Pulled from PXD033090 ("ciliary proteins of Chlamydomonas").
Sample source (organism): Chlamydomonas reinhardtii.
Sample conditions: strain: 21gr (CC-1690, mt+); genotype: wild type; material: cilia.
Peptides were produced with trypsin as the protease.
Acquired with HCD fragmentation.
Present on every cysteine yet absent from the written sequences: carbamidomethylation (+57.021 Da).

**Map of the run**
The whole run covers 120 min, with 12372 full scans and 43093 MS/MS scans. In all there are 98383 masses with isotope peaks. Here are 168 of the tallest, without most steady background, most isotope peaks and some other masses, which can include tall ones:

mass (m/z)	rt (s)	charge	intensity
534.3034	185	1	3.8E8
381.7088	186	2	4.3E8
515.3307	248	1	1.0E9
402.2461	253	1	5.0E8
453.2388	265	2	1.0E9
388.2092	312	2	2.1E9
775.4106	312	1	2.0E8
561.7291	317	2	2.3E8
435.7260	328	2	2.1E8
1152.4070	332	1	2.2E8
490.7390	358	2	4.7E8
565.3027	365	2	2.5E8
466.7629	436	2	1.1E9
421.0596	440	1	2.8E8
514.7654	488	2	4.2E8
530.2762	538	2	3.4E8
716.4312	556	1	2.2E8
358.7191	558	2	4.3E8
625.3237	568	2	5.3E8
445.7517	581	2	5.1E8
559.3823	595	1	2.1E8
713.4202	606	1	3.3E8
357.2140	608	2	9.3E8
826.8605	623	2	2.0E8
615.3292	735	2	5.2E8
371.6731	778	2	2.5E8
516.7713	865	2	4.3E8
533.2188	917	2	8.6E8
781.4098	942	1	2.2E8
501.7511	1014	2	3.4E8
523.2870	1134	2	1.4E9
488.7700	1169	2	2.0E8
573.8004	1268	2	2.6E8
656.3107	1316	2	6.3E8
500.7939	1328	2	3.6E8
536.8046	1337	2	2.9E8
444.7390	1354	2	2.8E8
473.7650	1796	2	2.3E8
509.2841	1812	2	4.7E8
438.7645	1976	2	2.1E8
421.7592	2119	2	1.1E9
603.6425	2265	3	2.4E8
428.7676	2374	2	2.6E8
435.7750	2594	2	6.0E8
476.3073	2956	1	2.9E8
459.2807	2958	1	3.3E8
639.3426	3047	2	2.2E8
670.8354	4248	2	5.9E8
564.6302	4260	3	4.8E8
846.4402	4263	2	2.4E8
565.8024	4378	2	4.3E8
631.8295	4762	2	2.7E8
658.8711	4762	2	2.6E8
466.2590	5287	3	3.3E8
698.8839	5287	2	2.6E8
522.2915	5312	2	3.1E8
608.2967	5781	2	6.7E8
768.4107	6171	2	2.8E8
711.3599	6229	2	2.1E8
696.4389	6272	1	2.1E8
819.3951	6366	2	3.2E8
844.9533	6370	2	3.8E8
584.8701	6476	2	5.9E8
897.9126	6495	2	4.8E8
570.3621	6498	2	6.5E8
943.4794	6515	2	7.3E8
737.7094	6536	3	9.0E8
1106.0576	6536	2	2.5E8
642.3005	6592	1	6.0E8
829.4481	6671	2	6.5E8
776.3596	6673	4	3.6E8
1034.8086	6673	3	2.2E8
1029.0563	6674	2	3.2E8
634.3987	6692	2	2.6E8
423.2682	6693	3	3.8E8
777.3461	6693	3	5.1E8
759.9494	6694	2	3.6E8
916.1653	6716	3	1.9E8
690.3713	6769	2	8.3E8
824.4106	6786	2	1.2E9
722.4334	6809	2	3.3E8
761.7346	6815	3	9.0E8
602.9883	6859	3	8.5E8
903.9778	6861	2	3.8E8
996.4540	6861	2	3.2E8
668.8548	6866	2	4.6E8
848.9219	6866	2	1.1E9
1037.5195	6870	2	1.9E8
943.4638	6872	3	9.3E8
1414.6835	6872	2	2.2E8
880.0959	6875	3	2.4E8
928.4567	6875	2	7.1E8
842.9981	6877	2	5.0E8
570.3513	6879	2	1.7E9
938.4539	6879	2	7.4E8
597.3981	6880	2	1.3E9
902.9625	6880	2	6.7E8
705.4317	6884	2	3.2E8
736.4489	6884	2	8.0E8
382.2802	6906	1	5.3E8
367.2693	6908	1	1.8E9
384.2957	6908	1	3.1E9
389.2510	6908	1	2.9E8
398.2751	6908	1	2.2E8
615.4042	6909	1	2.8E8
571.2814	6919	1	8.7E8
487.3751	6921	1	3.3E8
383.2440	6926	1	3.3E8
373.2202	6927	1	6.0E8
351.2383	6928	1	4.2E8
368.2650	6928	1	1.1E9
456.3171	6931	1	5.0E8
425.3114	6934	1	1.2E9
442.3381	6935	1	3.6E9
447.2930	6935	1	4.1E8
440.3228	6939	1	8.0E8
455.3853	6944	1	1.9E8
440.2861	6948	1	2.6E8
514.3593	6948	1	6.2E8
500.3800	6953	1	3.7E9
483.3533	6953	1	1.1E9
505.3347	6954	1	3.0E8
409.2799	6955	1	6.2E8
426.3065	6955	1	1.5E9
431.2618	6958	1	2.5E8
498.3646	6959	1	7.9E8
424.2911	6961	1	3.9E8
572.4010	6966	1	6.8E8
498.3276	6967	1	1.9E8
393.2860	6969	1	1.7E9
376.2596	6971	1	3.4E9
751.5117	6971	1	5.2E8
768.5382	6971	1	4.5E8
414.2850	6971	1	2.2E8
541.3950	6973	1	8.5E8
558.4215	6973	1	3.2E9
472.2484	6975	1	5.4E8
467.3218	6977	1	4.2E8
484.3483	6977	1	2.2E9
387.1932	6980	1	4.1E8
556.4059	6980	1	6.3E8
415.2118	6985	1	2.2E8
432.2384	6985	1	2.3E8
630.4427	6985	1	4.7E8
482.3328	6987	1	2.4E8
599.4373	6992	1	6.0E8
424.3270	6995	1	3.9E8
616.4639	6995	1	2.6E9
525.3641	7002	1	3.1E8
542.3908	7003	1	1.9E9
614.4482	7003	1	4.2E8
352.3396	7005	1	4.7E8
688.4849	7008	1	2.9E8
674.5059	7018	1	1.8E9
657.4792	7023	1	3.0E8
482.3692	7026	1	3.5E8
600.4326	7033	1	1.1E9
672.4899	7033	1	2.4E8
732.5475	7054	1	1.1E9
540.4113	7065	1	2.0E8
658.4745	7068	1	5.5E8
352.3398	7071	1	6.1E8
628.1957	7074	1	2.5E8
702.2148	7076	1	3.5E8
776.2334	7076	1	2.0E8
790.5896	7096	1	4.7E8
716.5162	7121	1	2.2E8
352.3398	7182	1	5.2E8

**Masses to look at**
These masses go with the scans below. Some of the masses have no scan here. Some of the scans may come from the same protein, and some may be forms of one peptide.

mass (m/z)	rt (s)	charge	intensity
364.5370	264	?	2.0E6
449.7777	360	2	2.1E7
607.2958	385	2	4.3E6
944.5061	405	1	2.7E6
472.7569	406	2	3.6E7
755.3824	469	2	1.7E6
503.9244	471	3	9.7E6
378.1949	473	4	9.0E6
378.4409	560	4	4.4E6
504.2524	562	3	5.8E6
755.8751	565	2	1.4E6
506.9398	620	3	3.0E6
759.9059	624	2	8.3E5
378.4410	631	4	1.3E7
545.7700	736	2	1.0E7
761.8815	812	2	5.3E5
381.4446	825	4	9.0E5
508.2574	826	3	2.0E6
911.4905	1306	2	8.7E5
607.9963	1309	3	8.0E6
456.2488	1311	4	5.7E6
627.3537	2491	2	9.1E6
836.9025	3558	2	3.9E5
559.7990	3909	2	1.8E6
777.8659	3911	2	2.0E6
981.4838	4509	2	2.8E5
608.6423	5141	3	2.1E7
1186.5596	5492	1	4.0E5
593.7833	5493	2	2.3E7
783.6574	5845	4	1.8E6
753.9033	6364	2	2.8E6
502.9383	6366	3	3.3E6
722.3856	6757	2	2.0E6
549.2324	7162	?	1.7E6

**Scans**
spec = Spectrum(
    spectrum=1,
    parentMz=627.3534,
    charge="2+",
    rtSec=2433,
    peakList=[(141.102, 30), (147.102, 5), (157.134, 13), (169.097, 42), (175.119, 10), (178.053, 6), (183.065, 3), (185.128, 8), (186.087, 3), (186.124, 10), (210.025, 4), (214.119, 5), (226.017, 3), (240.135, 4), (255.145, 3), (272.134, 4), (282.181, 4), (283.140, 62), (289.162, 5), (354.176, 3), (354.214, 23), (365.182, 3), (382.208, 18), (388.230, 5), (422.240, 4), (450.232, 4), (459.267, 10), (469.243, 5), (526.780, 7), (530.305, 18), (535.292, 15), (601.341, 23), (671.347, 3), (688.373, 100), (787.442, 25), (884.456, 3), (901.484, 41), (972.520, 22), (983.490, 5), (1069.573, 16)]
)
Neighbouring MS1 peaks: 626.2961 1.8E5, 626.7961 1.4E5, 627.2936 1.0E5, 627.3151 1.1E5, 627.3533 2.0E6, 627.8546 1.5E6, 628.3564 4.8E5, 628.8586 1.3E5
Possible peptides: {"LAPANVSAAAVNR": "99%"}
Fragment matches: 141.102 [internal AP-CO]; 157.134 [a2]; 169.097 [internal AP]; 175.119 [y1]; 185.128 [b2]; 186.087 [internal AN]; 186.124 [internal NV-CO]; 214.119 [internal NV]; 240.135 [internal APA]; 272.134 [y2-NH3]; 282.181 [b3]; 283.140 [internal PAN]; 289.162 [y2]; 354.176 [internal APAN]; 382.208 [internal PANV]; 388.230 [y3]; 450.232 [b5-NH3]; 459.267 [y4]; 469.243 [internal PANVS]; 526.780 [y11-NH3^2]; 530.305 [y5]; 535.292 [y11^2]; 601.341 [y6]; 671.347 [y7-NH3]; 688.373 [y7]; 787.442 [y8]; 884.456 [y9-NH3]; 901.484 [y9]; 972.520 [y10]; 1069.573 [y11]

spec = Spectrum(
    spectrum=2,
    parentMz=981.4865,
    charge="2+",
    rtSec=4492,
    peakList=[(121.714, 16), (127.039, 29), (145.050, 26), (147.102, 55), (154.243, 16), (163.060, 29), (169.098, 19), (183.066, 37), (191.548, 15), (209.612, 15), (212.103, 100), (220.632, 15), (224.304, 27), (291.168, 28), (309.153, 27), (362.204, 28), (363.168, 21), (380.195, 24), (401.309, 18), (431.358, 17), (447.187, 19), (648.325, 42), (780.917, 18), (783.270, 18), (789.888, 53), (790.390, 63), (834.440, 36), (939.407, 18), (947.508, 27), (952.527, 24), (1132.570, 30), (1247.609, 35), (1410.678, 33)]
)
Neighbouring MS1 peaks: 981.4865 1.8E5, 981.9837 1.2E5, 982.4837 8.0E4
Possible peptides: {"ATPNPAYN(deam)NALSVGSAAASGK": "50%", "ATPNPAYNN(deam)ALSVGSAAASGK": "40%"}
Fragment matches (first sequence): 291.168 [y3]; 309.153 [internal PNP]; 362.204 [y4]; 447.187 [internal PAYN(deam)]; 648.325 [y8]; 789.888 [y17^2]; 790.390 [y17^2+i]; 834.440 [y10]; 947.508 [y11]; 1132.570 [y13]; 1247.609 [y14]; 1410.678 [y15]

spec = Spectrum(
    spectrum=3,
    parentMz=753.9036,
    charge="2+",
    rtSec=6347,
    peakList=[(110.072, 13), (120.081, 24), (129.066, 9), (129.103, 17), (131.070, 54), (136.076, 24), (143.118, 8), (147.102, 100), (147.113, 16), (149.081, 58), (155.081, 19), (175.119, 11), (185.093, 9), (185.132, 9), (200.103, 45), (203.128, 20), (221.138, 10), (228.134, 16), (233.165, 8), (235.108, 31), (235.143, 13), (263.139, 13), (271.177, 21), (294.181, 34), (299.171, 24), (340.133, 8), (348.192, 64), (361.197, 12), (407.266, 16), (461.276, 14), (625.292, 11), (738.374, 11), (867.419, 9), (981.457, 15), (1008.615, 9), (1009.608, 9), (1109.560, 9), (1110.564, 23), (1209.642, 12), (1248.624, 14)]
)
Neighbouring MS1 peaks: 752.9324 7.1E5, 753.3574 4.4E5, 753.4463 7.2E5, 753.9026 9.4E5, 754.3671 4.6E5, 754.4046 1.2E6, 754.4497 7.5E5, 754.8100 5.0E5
Possible peptides: {"GAAVVGYEAGPGIAFK": "90%"}
Fragment matches: 120.081 [imm(F)]; 129.066 [b2]; 129.103 [y1-H2O]; 136.076 [imm(Y)]; 147.113 [y1]; 200.103 [b3]; 271.177 [a4]; 294.181 [y2]; 299.171 [b4]; 348.192 [y3-NH3]; 461.276 [y4-NH3]; 1109.560 [y11]

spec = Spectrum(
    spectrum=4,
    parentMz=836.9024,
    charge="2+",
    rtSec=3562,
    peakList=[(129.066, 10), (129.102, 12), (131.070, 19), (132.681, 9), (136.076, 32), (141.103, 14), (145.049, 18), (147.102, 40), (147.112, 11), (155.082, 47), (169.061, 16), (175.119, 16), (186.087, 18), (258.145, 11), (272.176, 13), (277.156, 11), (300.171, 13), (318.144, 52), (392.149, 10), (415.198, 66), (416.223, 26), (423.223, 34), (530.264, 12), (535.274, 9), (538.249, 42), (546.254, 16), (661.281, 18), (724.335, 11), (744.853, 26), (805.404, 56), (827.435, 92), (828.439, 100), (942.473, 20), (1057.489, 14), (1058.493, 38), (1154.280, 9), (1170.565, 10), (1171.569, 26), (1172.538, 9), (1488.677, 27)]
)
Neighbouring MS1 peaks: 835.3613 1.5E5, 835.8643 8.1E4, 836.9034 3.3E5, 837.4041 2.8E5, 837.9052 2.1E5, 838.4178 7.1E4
Possible peptides: {"GQPGYLDDPTVNPGSR": "99%"}
Fragment matches: 136.076 [imm(Y)]; 169.061 [b2-NH3]; 175.119 [y1]; 186.087 [b2]; 318.144 [internal PGY]; 416.223 [y4]; 530.264 [y5]; 546.254 [internal PGYLD]; 661.281 [internal PGYLDD]; 827.435 [y8]; 942.473 [y9]; 1057.489 [y10]; 1170.565 [y11]

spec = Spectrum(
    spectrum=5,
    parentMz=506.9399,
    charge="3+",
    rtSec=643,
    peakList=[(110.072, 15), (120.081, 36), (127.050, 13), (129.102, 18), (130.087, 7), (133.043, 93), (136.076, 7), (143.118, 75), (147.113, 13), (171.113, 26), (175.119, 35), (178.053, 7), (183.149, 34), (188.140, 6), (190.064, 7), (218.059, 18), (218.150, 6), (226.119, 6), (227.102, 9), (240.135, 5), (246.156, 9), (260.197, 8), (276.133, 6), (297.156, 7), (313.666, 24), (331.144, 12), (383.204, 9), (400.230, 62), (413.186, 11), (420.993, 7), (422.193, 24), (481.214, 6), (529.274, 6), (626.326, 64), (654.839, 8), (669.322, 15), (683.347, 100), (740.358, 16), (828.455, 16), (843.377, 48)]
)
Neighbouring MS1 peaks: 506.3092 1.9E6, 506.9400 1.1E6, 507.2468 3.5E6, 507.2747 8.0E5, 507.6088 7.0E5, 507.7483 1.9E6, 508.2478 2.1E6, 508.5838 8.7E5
Possible peptides: {"PIGGGATHPAGSGVAAAK": "85%"}
Fragment matches: 110.072 [imm(H)]; 129.102 [y1-H2O]; 130.087 [y1-NH3]; 147.113 [y1]; 183.149 [a2]; 218.150 [y2]; 626.326 [y15^2]; 654.839 [y16^2]; 828.455 [y10]

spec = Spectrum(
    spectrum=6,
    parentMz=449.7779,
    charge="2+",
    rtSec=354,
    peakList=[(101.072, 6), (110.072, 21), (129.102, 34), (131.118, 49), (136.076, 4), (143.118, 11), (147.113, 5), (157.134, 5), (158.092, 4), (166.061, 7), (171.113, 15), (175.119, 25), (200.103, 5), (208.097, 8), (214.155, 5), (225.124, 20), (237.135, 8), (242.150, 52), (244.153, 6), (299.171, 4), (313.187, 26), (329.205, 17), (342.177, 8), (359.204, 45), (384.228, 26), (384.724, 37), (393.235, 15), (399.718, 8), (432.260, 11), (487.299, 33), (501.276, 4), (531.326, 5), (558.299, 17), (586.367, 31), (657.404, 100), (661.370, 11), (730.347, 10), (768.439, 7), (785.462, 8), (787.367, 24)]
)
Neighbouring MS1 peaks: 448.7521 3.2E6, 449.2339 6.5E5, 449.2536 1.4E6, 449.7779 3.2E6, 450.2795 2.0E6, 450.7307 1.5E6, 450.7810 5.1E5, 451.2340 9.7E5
Possible peptides: {"LQAVKPSR": "99%"}
Fragment matches: 101.072 [imm(Q)]; 143.118 [internal AV-CO]; 158.092 [y1-NH3]; 171.113 [internal AV]; 175.119 [y1]; 200.103 [internal QA]; 214.155 [a2]; 225.124 [b2-NH3]; 242.150 [b2]; 244.153 [y4^2]; 299.171 [internal QAV]; 313.187 [b3]; 329.205 [y6^2]; 342.177 [y3-NH3]; 359.204 [y3]; 384.228 [y7-H2O^2]; 384.724 [y7-NH3^2]; 393.235 [y7^2]; 487.299 [y4]; 586.367 [y5]; 657.404 [y6]; 768.439 [y7-NH3]; 785.462 [y7]

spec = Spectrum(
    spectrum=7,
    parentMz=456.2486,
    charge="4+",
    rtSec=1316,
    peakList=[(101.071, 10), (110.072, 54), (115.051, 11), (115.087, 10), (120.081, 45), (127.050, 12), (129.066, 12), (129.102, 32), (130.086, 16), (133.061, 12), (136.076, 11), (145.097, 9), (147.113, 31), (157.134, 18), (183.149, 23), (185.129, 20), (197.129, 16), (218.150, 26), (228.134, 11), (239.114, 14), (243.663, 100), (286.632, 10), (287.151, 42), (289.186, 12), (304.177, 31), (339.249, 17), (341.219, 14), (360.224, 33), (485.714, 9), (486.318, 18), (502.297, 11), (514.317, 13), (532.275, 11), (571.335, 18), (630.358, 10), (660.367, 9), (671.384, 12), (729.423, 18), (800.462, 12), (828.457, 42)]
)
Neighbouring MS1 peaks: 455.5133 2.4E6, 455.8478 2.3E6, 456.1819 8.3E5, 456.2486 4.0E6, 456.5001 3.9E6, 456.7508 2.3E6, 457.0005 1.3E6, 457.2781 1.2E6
Relative to scan 5, this peptide measures about 303.17 Da heavier. Recurring here: that scan's y1, y2 and y10.
Possible peptides: {"FRPIGGGATHPAGSGVAAAK": "90%"}
Fragment matches: 101.071 [internal GA-CO]; 110.072 [imm(H)]; 115.051 [internal GG]; 120.081 [imm(F)]; 129.066 [internal GA]; 129.102 [y1-H2O]; 130.086 [y1-NH3]; 145.097 [y3^2]; 147.113 [y1]; 218.150 [y2]; 228.134 [internal IGG]; 239.114 [internal TH]; 287.151 [b2-NH3]; 289.186 [y3]; 304.177 [b2]; 360.224 [y4]; 486.318 [a4]; 514.317 [b4]; 571.335 [b5]; 660.367 [y8]; 828.457 [y10]

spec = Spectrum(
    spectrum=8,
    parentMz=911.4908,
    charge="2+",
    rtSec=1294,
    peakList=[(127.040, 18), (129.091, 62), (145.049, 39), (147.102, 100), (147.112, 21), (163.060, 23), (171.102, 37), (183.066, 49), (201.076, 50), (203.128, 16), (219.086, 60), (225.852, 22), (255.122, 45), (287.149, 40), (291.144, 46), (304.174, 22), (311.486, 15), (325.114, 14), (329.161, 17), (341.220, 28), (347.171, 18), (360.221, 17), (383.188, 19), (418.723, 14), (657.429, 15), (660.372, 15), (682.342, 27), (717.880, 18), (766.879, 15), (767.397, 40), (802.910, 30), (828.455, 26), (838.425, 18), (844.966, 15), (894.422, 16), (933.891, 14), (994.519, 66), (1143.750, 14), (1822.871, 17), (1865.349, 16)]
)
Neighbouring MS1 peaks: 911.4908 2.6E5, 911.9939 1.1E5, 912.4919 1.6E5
Same neutral mass as scan 7, at another charge and at about the same time. The peaks in common include scan 7's b2, y1, y4, y8 and y10.
Possible peptides: {"FRPIGGGATHPAGSGVAAAK": "90%"}
Fragment matches: 147.112 [y1]; 287.149 [b2-NH3]; 304.174 [b2]; 360.221 [y4]; 660.372 [y8]; 682.342 [b15^2]; 767.397 [b17^2]; 802.910 [b18^2]; 828.455 [y10]; 838.425 [b19^2]; 994.519 [b10]

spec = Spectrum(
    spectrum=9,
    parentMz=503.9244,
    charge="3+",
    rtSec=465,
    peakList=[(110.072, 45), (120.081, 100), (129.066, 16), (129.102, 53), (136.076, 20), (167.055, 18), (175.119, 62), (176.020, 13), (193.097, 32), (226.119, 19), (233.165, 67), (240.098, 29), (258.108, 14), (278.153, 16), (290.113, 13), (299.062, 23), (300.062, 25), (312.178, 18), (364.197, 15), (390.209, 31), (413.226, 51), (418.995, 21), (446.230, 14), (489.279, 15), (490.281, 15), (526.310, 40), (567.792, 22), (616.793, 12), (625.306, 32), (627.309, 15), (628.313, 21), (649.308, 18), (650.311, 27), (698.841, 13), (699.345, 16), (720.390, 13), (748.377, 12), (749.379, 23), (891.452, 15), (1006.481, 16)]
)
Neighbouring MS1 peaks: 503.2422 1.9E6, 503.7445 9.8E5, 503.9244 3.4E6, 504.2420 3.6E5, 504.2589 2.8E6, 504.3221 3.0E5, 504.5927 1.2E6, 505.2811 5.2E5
Possible peptides: {"LFDKDGNGHITHR": "99%"}
Fragment matches: 110.072 [imm(H)]; 120.081 [imm(F)]; 175.119 [y1]; 233.165 [a2]; 312.178 [y2]; 413.226 [y3]; 446.230 [y8^2]; 526.310 [y4]; 567.792 [y10^2]; 616.793 [y11-NH3^2]; 625.306 [y11^2]; 698.841 [y12^2]; 699.345 [y12^2+i]; 720.390 [y6]; 891.452 [y8]; 1006.481 [y9]

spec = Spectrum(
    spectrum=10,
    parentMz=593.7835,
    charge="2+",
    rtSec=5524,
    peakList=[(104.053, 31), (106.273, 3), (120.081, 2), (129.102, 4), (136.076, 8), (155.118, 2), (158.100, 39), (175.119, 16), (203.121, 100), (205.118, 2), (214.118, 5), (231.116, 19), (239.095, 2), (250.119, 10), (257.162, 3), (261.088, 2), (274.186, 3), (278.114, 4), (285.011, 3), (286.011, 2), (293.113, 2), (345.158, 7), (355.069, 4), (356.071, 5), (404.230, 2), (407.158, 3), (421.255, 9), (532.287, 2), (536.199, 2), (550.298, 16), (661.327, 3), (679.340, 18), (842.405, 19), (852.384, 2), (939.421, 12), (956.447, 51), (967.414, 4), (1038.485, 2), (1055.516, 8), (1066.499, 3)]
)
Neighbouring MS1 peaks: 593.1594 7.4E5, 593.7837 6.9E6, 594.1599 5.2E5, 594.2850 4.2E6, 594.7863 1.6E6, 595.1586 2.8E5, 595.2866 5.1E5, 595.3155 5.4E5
Possible peptides: {"MVNYEEFVR": "99%"}
Fragment matches: 104.053 [imm(M)]; 120.081 [imm(F)]; 136.076 [imm(Y)]; 175.119 [y1]; 203.121 [a2]; 214.118 [internal VN]; 231.116 [b2]; 250.119 [internal NY-CO]; 257.162 [y2-NH3]; 274.186 [y2]; 278.114 [internal NY]; 293.113 [internal YE]; 345.158 [b3]; 404.230 [y3-NH3]; 407.158 [internal NYE]; 421.255 [y3]; 532.287 [y4-H2O]; 536.199 [internal NYEE]; 550.298 [y4]; 661.327 [y5-H2O]; 679.340 [y5]; 842.405 [y6]; 939.421 [y7-NH3]; 956.447 [y7]; 1038.485 [y8-NH3]; 1055.516 [y8]

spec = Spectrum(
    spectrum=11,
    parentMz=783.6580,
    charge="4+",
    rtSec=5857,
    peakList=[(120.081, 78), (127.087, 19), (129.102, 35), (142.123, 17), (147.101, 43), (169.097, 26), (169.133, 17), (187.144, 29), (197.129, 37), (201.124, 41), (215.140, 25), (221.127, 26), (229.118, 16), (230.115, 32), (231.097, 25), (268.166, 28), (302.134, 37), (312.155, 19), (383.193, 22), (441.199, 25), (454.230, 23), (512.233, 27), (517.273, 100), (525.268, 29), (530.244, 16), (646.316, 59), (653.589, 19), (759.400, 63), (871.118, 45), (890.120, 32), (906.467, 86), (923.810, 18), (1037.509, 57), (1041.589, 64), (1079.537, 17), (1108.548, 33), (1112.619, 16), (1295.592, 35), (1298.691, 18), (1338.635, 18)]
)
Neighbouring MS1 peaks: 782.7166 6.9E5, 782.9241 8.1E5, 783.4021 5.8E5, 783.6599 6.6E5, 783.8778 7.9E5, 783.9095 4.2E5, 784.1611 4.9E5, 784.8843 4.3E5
Possible peptides: {"LTFTGPPNTVRPQPTVKPDYSHTGYEVK selected as M+2": "60%"}
Fragment matches: 120.081 [imm(F)]; 129.102 [y1-H2O]; 187.144 [a2]; 197.129 [b2-H2O]; 215.140 [b2]; 1295.592 [y11]

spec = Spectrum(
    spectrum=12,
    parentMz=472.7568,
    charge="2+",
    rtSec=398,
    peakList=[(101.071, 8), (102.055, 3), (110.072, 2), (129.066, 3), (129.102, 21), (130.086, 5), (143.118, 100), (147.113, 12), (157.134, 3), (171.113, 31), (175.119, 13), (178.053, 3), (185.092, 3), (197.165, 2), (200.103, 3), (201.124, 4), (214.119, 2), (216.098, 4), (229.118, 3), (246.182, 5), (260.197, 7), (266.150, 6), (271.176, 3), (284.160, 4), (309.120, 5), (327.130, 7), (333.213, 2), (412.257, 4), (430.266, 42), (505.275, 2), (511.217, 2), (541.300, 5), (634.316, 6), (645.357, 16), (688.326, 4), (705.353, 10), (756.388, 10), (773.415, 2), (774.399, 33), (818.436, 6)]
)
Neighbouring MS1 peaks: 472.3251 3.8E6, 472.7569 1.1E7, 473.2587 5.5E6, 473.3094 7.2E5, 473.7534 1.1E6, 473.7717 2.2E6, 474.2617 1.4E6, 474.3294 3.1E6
Possible peptides: {"AVESQPSVK": "99%"}
Fragment matches: 101.071 [imm(Q)]; 102.055 [imm(E)]; 129.102 [y1-H2O]; 130.086 [y1-NH3]; 143.118 [a2]; 147.113 [y1]; 171.113 [b2]; 185.092 [internal PS]; 201.124 [internal VE-CO]; 216.098 [internal SQ]; 229.118 [internal VE]; 246.182 [y2]; 266.150 [internal PSV-H2O]; 284.160 [internal PSV]; 333.213 [y3]; 412.257 [y4-H2O]; 430.266 [y4]; 541.300 [y5-NH3]; 645.357 [y6]; 756.388 [y7-H2O]; 774.399 [y7]

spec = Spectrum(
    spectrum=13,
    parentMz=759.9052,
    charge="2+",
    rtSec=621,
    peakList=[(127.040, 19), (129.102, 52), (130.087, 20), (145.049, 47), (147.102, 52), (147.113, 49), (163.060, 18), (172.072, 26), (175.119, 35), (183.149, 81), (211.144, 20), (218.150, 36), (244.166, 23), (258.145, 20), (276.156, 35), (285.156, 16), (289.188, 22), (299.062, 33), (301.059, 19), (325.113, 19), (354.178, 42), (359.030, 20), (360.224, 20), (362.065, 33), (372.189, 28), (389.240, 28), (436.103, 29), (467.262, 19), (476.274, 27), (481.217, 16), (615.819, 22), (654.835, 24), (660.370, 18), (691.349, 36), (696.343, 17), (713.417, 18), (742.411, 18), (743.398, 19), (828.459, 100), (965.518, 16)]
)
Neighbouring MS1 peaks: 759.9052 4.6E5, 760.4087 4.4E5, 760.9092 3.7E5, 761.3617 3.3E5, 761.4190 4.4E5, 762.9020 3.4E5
Same neutral mass as scan 5, in a different charge state and at about the same time. Recurring here: scan 5's y1, y2, y10 and y16^2.
Possible peptides: {"PIGGGATHPAGSGVAAAK": "90%"}
Fragment matches: 129.102 [y1-H2O]; 130.087 [y1-NH3]; 147.113 [y1]; 172.072 [internal GGG]; 183.149 [a2]; 211.144 [b2]; 218.150 [y2]; 285.156 [internal IGGG]; 289.188 [y3]; 360.224 [y4]; 615.819 [b15^2]; 654.835 [y16^2]; 660.370 [y8]; 691.349 [b8]; 828.459 [y10]; 965.518 [y11]

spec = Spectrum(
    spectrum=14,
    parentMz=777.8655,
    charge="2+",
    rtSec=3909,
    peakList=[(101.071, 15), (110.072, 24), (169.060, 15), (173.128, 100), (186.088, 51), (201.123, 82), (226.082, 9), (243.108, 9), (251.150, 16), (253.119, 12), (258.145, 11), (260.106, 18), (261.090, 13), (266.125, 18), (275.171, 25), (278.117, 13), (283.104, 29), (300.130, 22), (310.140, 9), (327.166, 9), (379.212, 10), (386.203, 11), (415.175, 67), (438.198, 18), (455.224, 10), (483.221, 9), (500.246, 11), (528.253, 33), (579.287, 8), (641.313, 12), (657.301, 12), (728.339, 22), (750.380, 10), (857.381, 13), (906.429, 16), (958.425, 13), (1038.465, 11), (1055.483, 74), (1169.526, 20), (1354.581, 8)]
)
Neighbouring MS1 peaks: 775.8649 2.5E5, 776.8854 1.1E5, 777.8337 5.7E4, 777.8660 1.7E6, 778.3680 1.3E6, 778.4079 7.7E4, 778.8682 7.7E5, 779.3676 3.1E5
Possible peptides: {"SLGQNPTEAELHQM": "99%"}
Fragment matches: 101.071 [imm(Q)]; 110.072 [imm(H)]; 173.128 [a2]; 186.088 [internal GQ]; 201.123 [b2]; 243.108 [internal QN]; 251.150 [internal LH]; 258.145 [b3]; 260.106 [y2-H2O]; 261.090 [y2-NH3]; 266.125 [internal HQ]; 278.117 [y2]; 300.130 [internal GQN]; 379.212 [internal LHQ]; 386.203 [b4]; 415.175 [y3]; 483.221 [b5-NH3]; 500.246 [b5]; 579.287 [b6-H2O]; 641.313 [internal PTEAEL]; 657.301 [y5]; 728.339 [y6]; 857.381 [y7]; 958.425 [y8]; 1038.465 [y9-NH3]; 1055.483 [y9]; 1169.526 [y10]

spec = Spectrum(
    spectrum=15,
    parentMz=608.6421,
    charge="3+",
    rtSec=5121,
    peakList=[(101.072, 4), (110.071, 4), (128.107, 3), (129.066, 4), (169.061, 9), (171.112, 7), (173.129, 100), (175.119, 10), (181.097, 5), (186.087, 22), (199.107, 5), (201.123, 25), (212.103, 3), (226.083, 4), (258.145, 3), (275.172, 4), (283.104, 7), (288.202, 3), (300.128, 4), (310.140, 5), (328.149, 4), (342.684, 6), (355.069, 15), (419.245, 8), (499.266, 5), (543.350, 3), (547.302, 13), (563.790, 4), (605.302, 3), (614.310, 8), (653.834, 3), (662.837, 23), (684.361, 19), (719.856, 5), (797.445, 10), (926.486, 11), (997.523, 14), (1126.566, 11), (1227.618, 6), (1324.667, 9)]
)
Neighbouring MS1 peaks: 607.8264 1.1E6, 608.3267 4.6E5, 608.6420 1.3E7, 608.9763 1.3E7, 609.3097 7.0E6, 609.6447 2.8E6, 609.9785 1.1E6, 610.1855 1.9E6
Relative to scan 14, this peptide measures about 269.19 Da heavier. Recurring here: that scan's b2 and b3. Moved by the same mass: scan 14's y2 to 547.302 (y4 here), y3 to 684.361 (y5 here), y5 to 926.486 (y7 here), y6 to 997.523 (y8 here), y7 to 1126.566 (y9 here).
Possible peptides: {"SLGQNPTEAELHQMIR": "99%"}
Fragment matches: 101.072 [imm(Q)]; 110.071 [imm(H)]; 171.112 [internal LG]; 173.129 [a2]; 175.119 [y1]; 181.097 [internal PT-H2O]; 186.087 [internal GQ]; 199.107 [internal PT]; 201.123 [b2]; 212.103 [internal NP]; 258.145 [b3]; 288.202 [y2]; 300.128 [internal GQN]; 310.140 [internal PTE-H2O]; 328.149 [internal PTE]; 342.684 [y5^2]; 419.245 [y3]; 499.266 [y8^2]; 547.302 [y4]; 563.790 [y9^2]; 605.302 [y10-H2O^2]; 614.310 [y10^2]; 653.834 [y11-H2O^2]; 662.837 [y11^2]; 684.361 [y5]; 719.856 [y12^2]; 797.445 [y6]; 926.486 [y7]; 997.523 [y8]; 1126.566 [y9]; 1227.618 [y10]; 1324.667 [y11]

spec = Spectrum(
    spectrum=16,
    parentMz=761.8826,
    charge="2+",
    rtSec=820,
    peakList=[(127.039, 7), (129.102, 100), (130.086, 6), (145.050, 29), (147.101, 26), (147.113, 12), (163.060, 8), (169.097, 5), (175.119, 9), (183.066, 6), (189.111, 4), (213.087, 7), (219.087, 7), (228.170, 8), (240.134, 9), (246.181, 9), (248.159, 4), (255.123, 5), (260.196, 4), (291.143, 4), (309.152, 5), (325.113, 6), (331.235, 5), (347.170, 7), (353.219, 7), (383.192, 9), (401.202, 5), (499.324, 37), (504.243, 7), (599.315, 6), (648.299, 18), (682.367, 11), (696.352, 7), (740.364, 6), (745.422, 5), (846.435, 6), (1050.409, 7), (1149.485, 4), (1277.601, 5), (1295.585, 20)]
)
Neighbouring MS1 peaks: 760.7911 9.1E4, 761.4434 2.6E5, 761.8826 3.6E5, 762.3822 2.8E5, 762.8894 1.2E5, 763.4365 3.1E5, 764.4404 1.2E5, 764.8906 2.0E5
Possible peptides: {"VKPDYSHTGYEVK": "85%"}
Fragment matches: 129.102 [y1-H2O]; 130.086 [y1-NH3]; 147.113 [y1]; 228.170 [b2]; 246.181 [y2]; 648.299 [y11^2]; 696.352 [y6]; 1295.585 [y11]

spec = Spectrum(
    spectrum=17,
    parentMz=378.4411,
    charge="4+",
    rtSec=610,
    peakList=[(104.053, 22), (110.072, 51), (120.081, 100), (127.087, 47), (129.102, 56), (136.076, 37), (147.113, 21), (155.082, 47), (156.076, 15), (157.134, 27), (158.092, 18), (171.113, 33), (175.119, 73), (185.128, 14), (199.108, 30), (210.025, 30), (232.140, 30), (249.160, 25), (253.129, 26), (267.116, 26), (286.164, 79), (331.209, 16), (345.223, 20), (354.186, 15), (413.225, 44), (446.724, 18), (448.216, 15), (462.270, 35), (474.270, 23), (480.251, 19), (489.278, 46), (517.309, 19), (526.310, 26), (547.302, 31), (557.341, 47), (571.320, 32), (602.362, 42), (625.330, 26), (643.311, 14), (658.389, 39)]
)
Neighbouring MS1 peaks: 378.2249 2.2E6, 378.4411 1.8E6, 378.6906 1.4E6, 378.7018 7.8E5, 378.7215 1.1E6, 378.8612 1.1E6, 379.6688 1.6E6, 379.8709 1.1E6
Relative to scan 9, the neutral mass is about 0.98 Da heavier. The peaks in common include scan 9's y1, y3 and y4. Moved by the same mass, divided by the ion's charge: scan 9's y8^2 to 446.724.
Possible peptides: {"LFDKDGN(deam)GHITHR": "65%"}
Fragment matches: 110.072 [imm(H)]; 120.081 [imm(F)]; 158.092 [y1-NH3]; 175.119 [y1]; 413.225 [y3]; 446.724 [y8^2]; 526.310 [y4]

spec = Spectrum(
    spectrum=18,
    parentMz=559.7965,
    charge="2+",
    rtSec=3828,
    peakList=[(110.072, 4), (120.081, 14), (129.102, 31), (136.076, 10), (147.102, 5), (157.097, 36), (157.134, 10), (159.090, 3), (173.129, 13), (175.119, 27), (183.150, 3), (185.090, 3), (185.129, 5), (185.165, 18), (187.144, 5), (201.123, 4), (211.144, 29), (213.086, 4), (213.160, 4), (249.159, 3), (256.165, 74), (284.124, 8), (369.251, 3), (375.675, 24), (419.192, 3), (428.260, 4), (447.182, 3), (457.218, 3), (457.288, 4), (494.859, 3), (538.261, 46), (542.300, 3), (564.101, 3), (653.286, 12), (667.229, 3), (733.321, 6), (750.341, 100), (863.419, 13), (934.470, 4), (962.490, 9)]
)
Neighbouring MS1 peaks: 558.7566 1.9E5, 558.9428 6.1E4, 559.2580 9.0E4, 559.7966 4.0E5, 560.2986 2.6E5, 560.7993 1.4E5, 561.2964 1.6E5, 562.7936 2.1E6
Possible peptides: {"GVVIPDAYER": "99%"}
Fragment matches: 129.102 [a2]; 136.076 [imm(Y)]; 157.097 [b2]; 175.119 [y1]; 183.150 [internal IP-CO]; 185.090 [internal PD-CO]; 185.165 [internal VI-CO]; 211.144 [internal IP]; 213.086 [internal PD]; 213.160 [internal VI]; 256.165 [b3]; 284.124 [internal PDA]; 369.251 [b4]; 375.675 [y6^2]; 538.261 [y4]; 653.286 [y5]; 733.321 [y6-NH3]; 750.341 [y6]; 863.419 [y7]; 962.490 [y8]

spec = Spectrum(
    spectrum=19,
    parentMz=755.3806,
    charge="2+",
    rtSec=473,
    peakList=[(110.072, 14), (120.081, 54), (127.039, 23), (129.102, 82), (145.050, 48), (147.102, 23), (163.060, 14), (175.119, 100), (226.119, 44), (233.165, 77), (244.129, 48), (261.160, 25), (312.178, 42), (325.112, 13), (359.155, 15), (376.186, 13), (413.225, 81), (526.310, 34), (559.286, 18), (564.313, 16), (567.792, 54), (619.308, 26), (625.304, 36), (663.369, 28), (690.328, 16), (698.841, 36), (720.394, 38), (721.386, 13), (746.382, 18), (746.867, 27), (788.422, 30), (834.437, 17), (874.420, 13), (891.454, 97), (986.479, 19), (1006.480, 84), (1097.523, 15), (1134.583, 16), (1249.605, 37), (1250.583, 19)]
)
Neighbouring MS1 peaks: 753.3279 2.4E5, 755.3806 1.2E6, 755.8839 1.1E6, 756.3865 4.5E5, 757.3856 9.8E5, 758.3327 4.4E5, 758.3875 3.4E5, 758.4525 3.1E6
Same neutral mass as scan 9, in a different charge state and at about the same time. The peaks in common include scan 9's y3, y4, y6, y8, y9, y10^2, y11^2 and y12^2.
Possible peptides: {"LFDKDGNGHITHR": "99%"}
Fragment matches: 110.072 [imm(H)]; 120.081 [imm(F)]; 175.119 [y1]; 233.165 [a2]; 244.129 [internal DK]; 261.160 [b2]; 312.178 [y2]; 359.155 [internal DKD]; 376.186 [b3]; 413.225 [y3]; 526.310 [y4]; 567.792 [y10^2]; 619.308 [b5]; 625.304 [y11^2]; 663.369 [y5]; 690.328 [y12-NH3^2]; 698.841 [y12^2]; 720.394 [y6]; 746.382 [p-H2O^2]; 746.867 [p-NH3^2]; 834.437 [y7]; 874.420 [y8-NH3]; 891.454 [y8]; 1006.480 [y9]; 1134.583 [y10]; 1249.605 [y11]

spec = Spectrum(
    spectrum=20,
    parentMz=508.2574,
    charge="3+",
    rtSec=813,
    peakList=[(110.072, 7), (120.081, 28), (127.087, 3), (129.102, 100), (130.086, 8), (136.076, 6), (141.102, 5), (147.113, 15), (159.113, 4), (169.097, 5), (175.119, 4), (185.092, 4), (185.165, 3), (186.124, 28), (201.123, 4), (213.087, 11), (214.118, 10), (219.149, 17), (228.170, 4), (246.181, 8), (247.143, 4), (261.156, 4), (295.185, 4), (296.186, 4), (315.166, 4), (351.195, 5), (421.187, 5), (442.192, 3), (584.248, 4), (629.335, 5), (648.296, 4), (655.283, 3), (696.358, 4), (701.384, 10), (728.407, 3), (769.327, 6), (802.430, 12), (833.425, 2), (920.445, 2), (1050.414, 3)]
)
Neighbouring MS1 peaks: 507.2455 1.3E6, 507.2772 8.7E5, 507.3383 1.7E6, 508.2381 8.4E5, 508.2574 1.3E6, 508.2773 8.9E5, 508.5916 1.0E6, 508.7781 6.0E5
The same neutral mass as scan 16, in a different charge state and at about the same time. The peaks in common include scan 16's b2, y1, y2, y6 and y11^2.
Possible peptides: {"VKPDYSHTGYEVK": "99%"}
Fragment matches: 110.072 [imm(H)]; 129.102 [y1-H2O]; 130.086 [y1-NH3]; 136.076 [imm(Y)]; 147.113 [y1]; 228.170 [b2]; 246.181 [y2]; 648.296 [y11^2]; 696.358 [y6]; 920.445 [y8]

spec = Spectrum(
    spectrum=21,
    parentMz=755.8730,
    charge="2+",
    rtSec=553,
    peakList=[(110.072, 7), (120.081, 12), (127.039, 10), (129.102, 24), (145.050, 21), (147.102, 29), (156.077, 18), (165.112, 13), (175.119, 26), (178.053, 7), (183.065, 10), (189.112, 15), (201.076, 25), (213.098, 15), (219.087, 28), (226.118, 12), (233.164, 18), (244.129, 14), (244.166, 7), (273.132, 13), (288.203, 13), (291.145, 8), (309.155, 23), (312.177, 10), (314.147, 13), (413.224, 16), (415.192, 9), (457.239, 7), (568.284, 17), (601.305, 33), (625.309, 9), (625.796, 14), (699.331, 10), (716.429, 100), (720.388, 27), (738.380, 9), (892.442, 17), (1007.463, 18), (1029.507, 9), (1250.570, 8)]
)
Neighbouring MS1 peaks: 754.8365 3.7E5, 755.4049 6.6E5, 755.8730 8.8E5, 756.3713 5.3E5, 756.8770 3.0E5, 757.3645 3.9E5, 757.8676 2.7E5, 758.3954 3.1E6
Against scan 9, the neutral mass is about 0.98 Da heavier. Recurring here: scan 9's y1, y2, y3 and y6. Shifted by that mass, divided by the ion's charge: scan 9's y8 to 892.442, y9 to 1007.463, y10^2 to 568.284, y11^2 to 625.796, y12^2 to 699.331.
Possible peptides: {"LFDKDGN(deam)GHITHR": "98%"}
Fragment matches: 110.072 [imm(H)]; 120.081 [imm(F)]; 175.119 [y1]; 233.164 [a2]; 312.177 [y2]; 413.224 [y3]; 568.284 [y10^2]; 625.796 [y11^2]; 699.331 [y12^2]; 720.388 [y6]; 892.442 [y8]; 1007.463 [y9]

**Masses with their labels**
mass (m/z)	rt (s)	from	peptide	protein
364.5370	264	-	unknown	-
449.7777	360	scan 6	LQAVKPSR	Uncharacterized protein (A0A2K3D8F0)
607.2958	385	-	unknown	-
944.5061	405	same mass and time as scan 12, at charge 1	AVESQPSVK	Uncharacterized protein (A0A2K3D8F0)
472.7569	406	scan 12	AVESQPSVK	Uncharacterized protein (A0A2K3D8F0)
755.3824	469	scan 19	LFDKDGNGHITHR	EF-hand domain-containing protein (A0A2K3DXK0)
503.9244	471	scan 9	LFDKDGNGHITHR	EF-hand domain-containing protein (A0A2K3DXK0)
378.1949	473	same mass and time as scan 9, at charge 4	LFDKDGNGHITHR	EF-hand domain-containing protein (A0A2K3DXK0)
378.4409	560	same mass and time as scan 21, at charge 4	LFDKDGN(deam)GHITHR	EF-hand domain-containing protein (A0A2K3DXK0)
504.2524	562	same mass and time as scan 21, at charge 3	LFDKDGN(deam)GHITHR	EF-hand domain-containing protein (A0A2K3DXK0)
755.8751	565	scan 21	LFDKDGN(deam)GHITHR	EF-hand domain-containing protein (A0A2K3DXK0)
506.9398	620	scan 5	PIGGGATHPAGSGVAAAK	Uncharacterized protein (A0A2K3D8F0)
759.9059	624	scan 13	PIGGGATHPAGSGVAAAK	Uncharacterized protein (A0A2K3D8F0)
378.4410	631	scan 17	LFDKDGN(deam)GHITHR (uncertain)	EF-hand domain-containing protein (A0A2K3DXK0), if the peptide is right
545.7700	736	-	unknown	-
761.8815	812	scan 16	VKPDYSHTGYEVK	Uncharacterized protein (A0A2K3D8F0)
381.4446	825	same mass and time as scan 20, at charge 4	VKPDYSHTGYEVK	Uncharacterized protein (A0A2K3D8F0)
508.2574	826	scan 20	VKPDYSHTGYEVK	Uncharacterized protein (A0A2K3D8F0)
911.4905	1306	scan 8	FRPIGGGATHPAGSGVAAAK	Uncharacterized protein (A0A2K3D8F0)
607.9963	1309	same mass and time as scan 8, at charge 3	FRPIGGGATHPAGSGVAAAK	Uncharacterized protein (A0A2K3D8F0)
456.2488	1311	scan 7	FRPIGGGATHPAGSGVAAAK	Uncharacterized protein (A0A2K3D8F0)
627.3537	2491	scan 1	LAPANVSAAAVNR	Uncharacterized protein (A0A2K3D8F0)
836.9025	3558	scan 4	GQPGYLDDPTVNPGSR	glucose-6-phosphate dehydrogenase (NADP(+)) (A0A2K3CQK6)
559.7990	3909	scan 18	GVVIPDAYER	glucose-6-phosphate dehydrogenase (NADP(+)) (A0A2K3CQK6)
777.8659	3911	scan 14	SLGQNPTEAELHQM	EF-hand domain-containing protein (A0A2K3DXK0)
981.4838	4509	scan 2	ATPNPAYN(deam)NALSVGSAAASGK (site uncertain)	Uncharacterized protein (A0A2K3D8F0)
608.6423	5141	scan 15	SLGQNPTEAELHQMIR	EF-hand domain-containing protein (A0A2K3DXK0)
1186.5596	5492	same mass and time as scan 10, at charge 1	MVNYEEFVR	EF-hand domain-containing protein (A0A2K3DXK0)
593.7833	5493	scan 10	MVNYEEFVR	EF-hand domain-containing protein (A0A2K3DXK0)
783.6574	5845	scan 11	LTFTGPPNTVRPQPTVKPDYSHTGYEVK selected as M+2 (uncertain)	Uncharacterized protein (A0A2K3D8F0), if the peptide is right
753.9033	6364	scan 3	GAAVVGYEAGPGIAFK	Ysc84 actin-binding domain-containing protein (A0A2K3D6V9)
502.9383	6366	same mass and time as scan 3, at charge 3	GAAVVGYEAGPGIAFK	Ysc84 actin-binding domain-containing protein (A0A2K3D6V9)
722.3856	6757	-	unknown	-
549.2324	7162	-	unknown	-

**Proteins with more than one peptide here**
- Scans 1, 2, 5, 6, 7, 8, 12, 13, 16 and 20: 7 peptides of Uncharacterized protein (CHLRE_11g477100v5, A0A2K3D8F0). These scans cover residues 366-378, 397-430, 448-455, 479-498 and 536-544 of its 574 residues. Scan 11 may belong here too.
- Scans 4 and 18: 2 peptides of glucose-6-phosphate dehydrogenase (NADP(+)) (CHLRE_17g725550v5, A0A2K3CQK6). These scans cover residues 265-280 and 378-387 of its 499 residues.
- Scans 9, 10, 14, 15, 19 and 21: 4 peptides of EF-hand domain-containing protein (CHLRE_03g178350v5, A0A2K3DXK0). These scans cover residues 26-38, 46-61 and 144-152 of its 157 residues. Scan 17 may belong here too.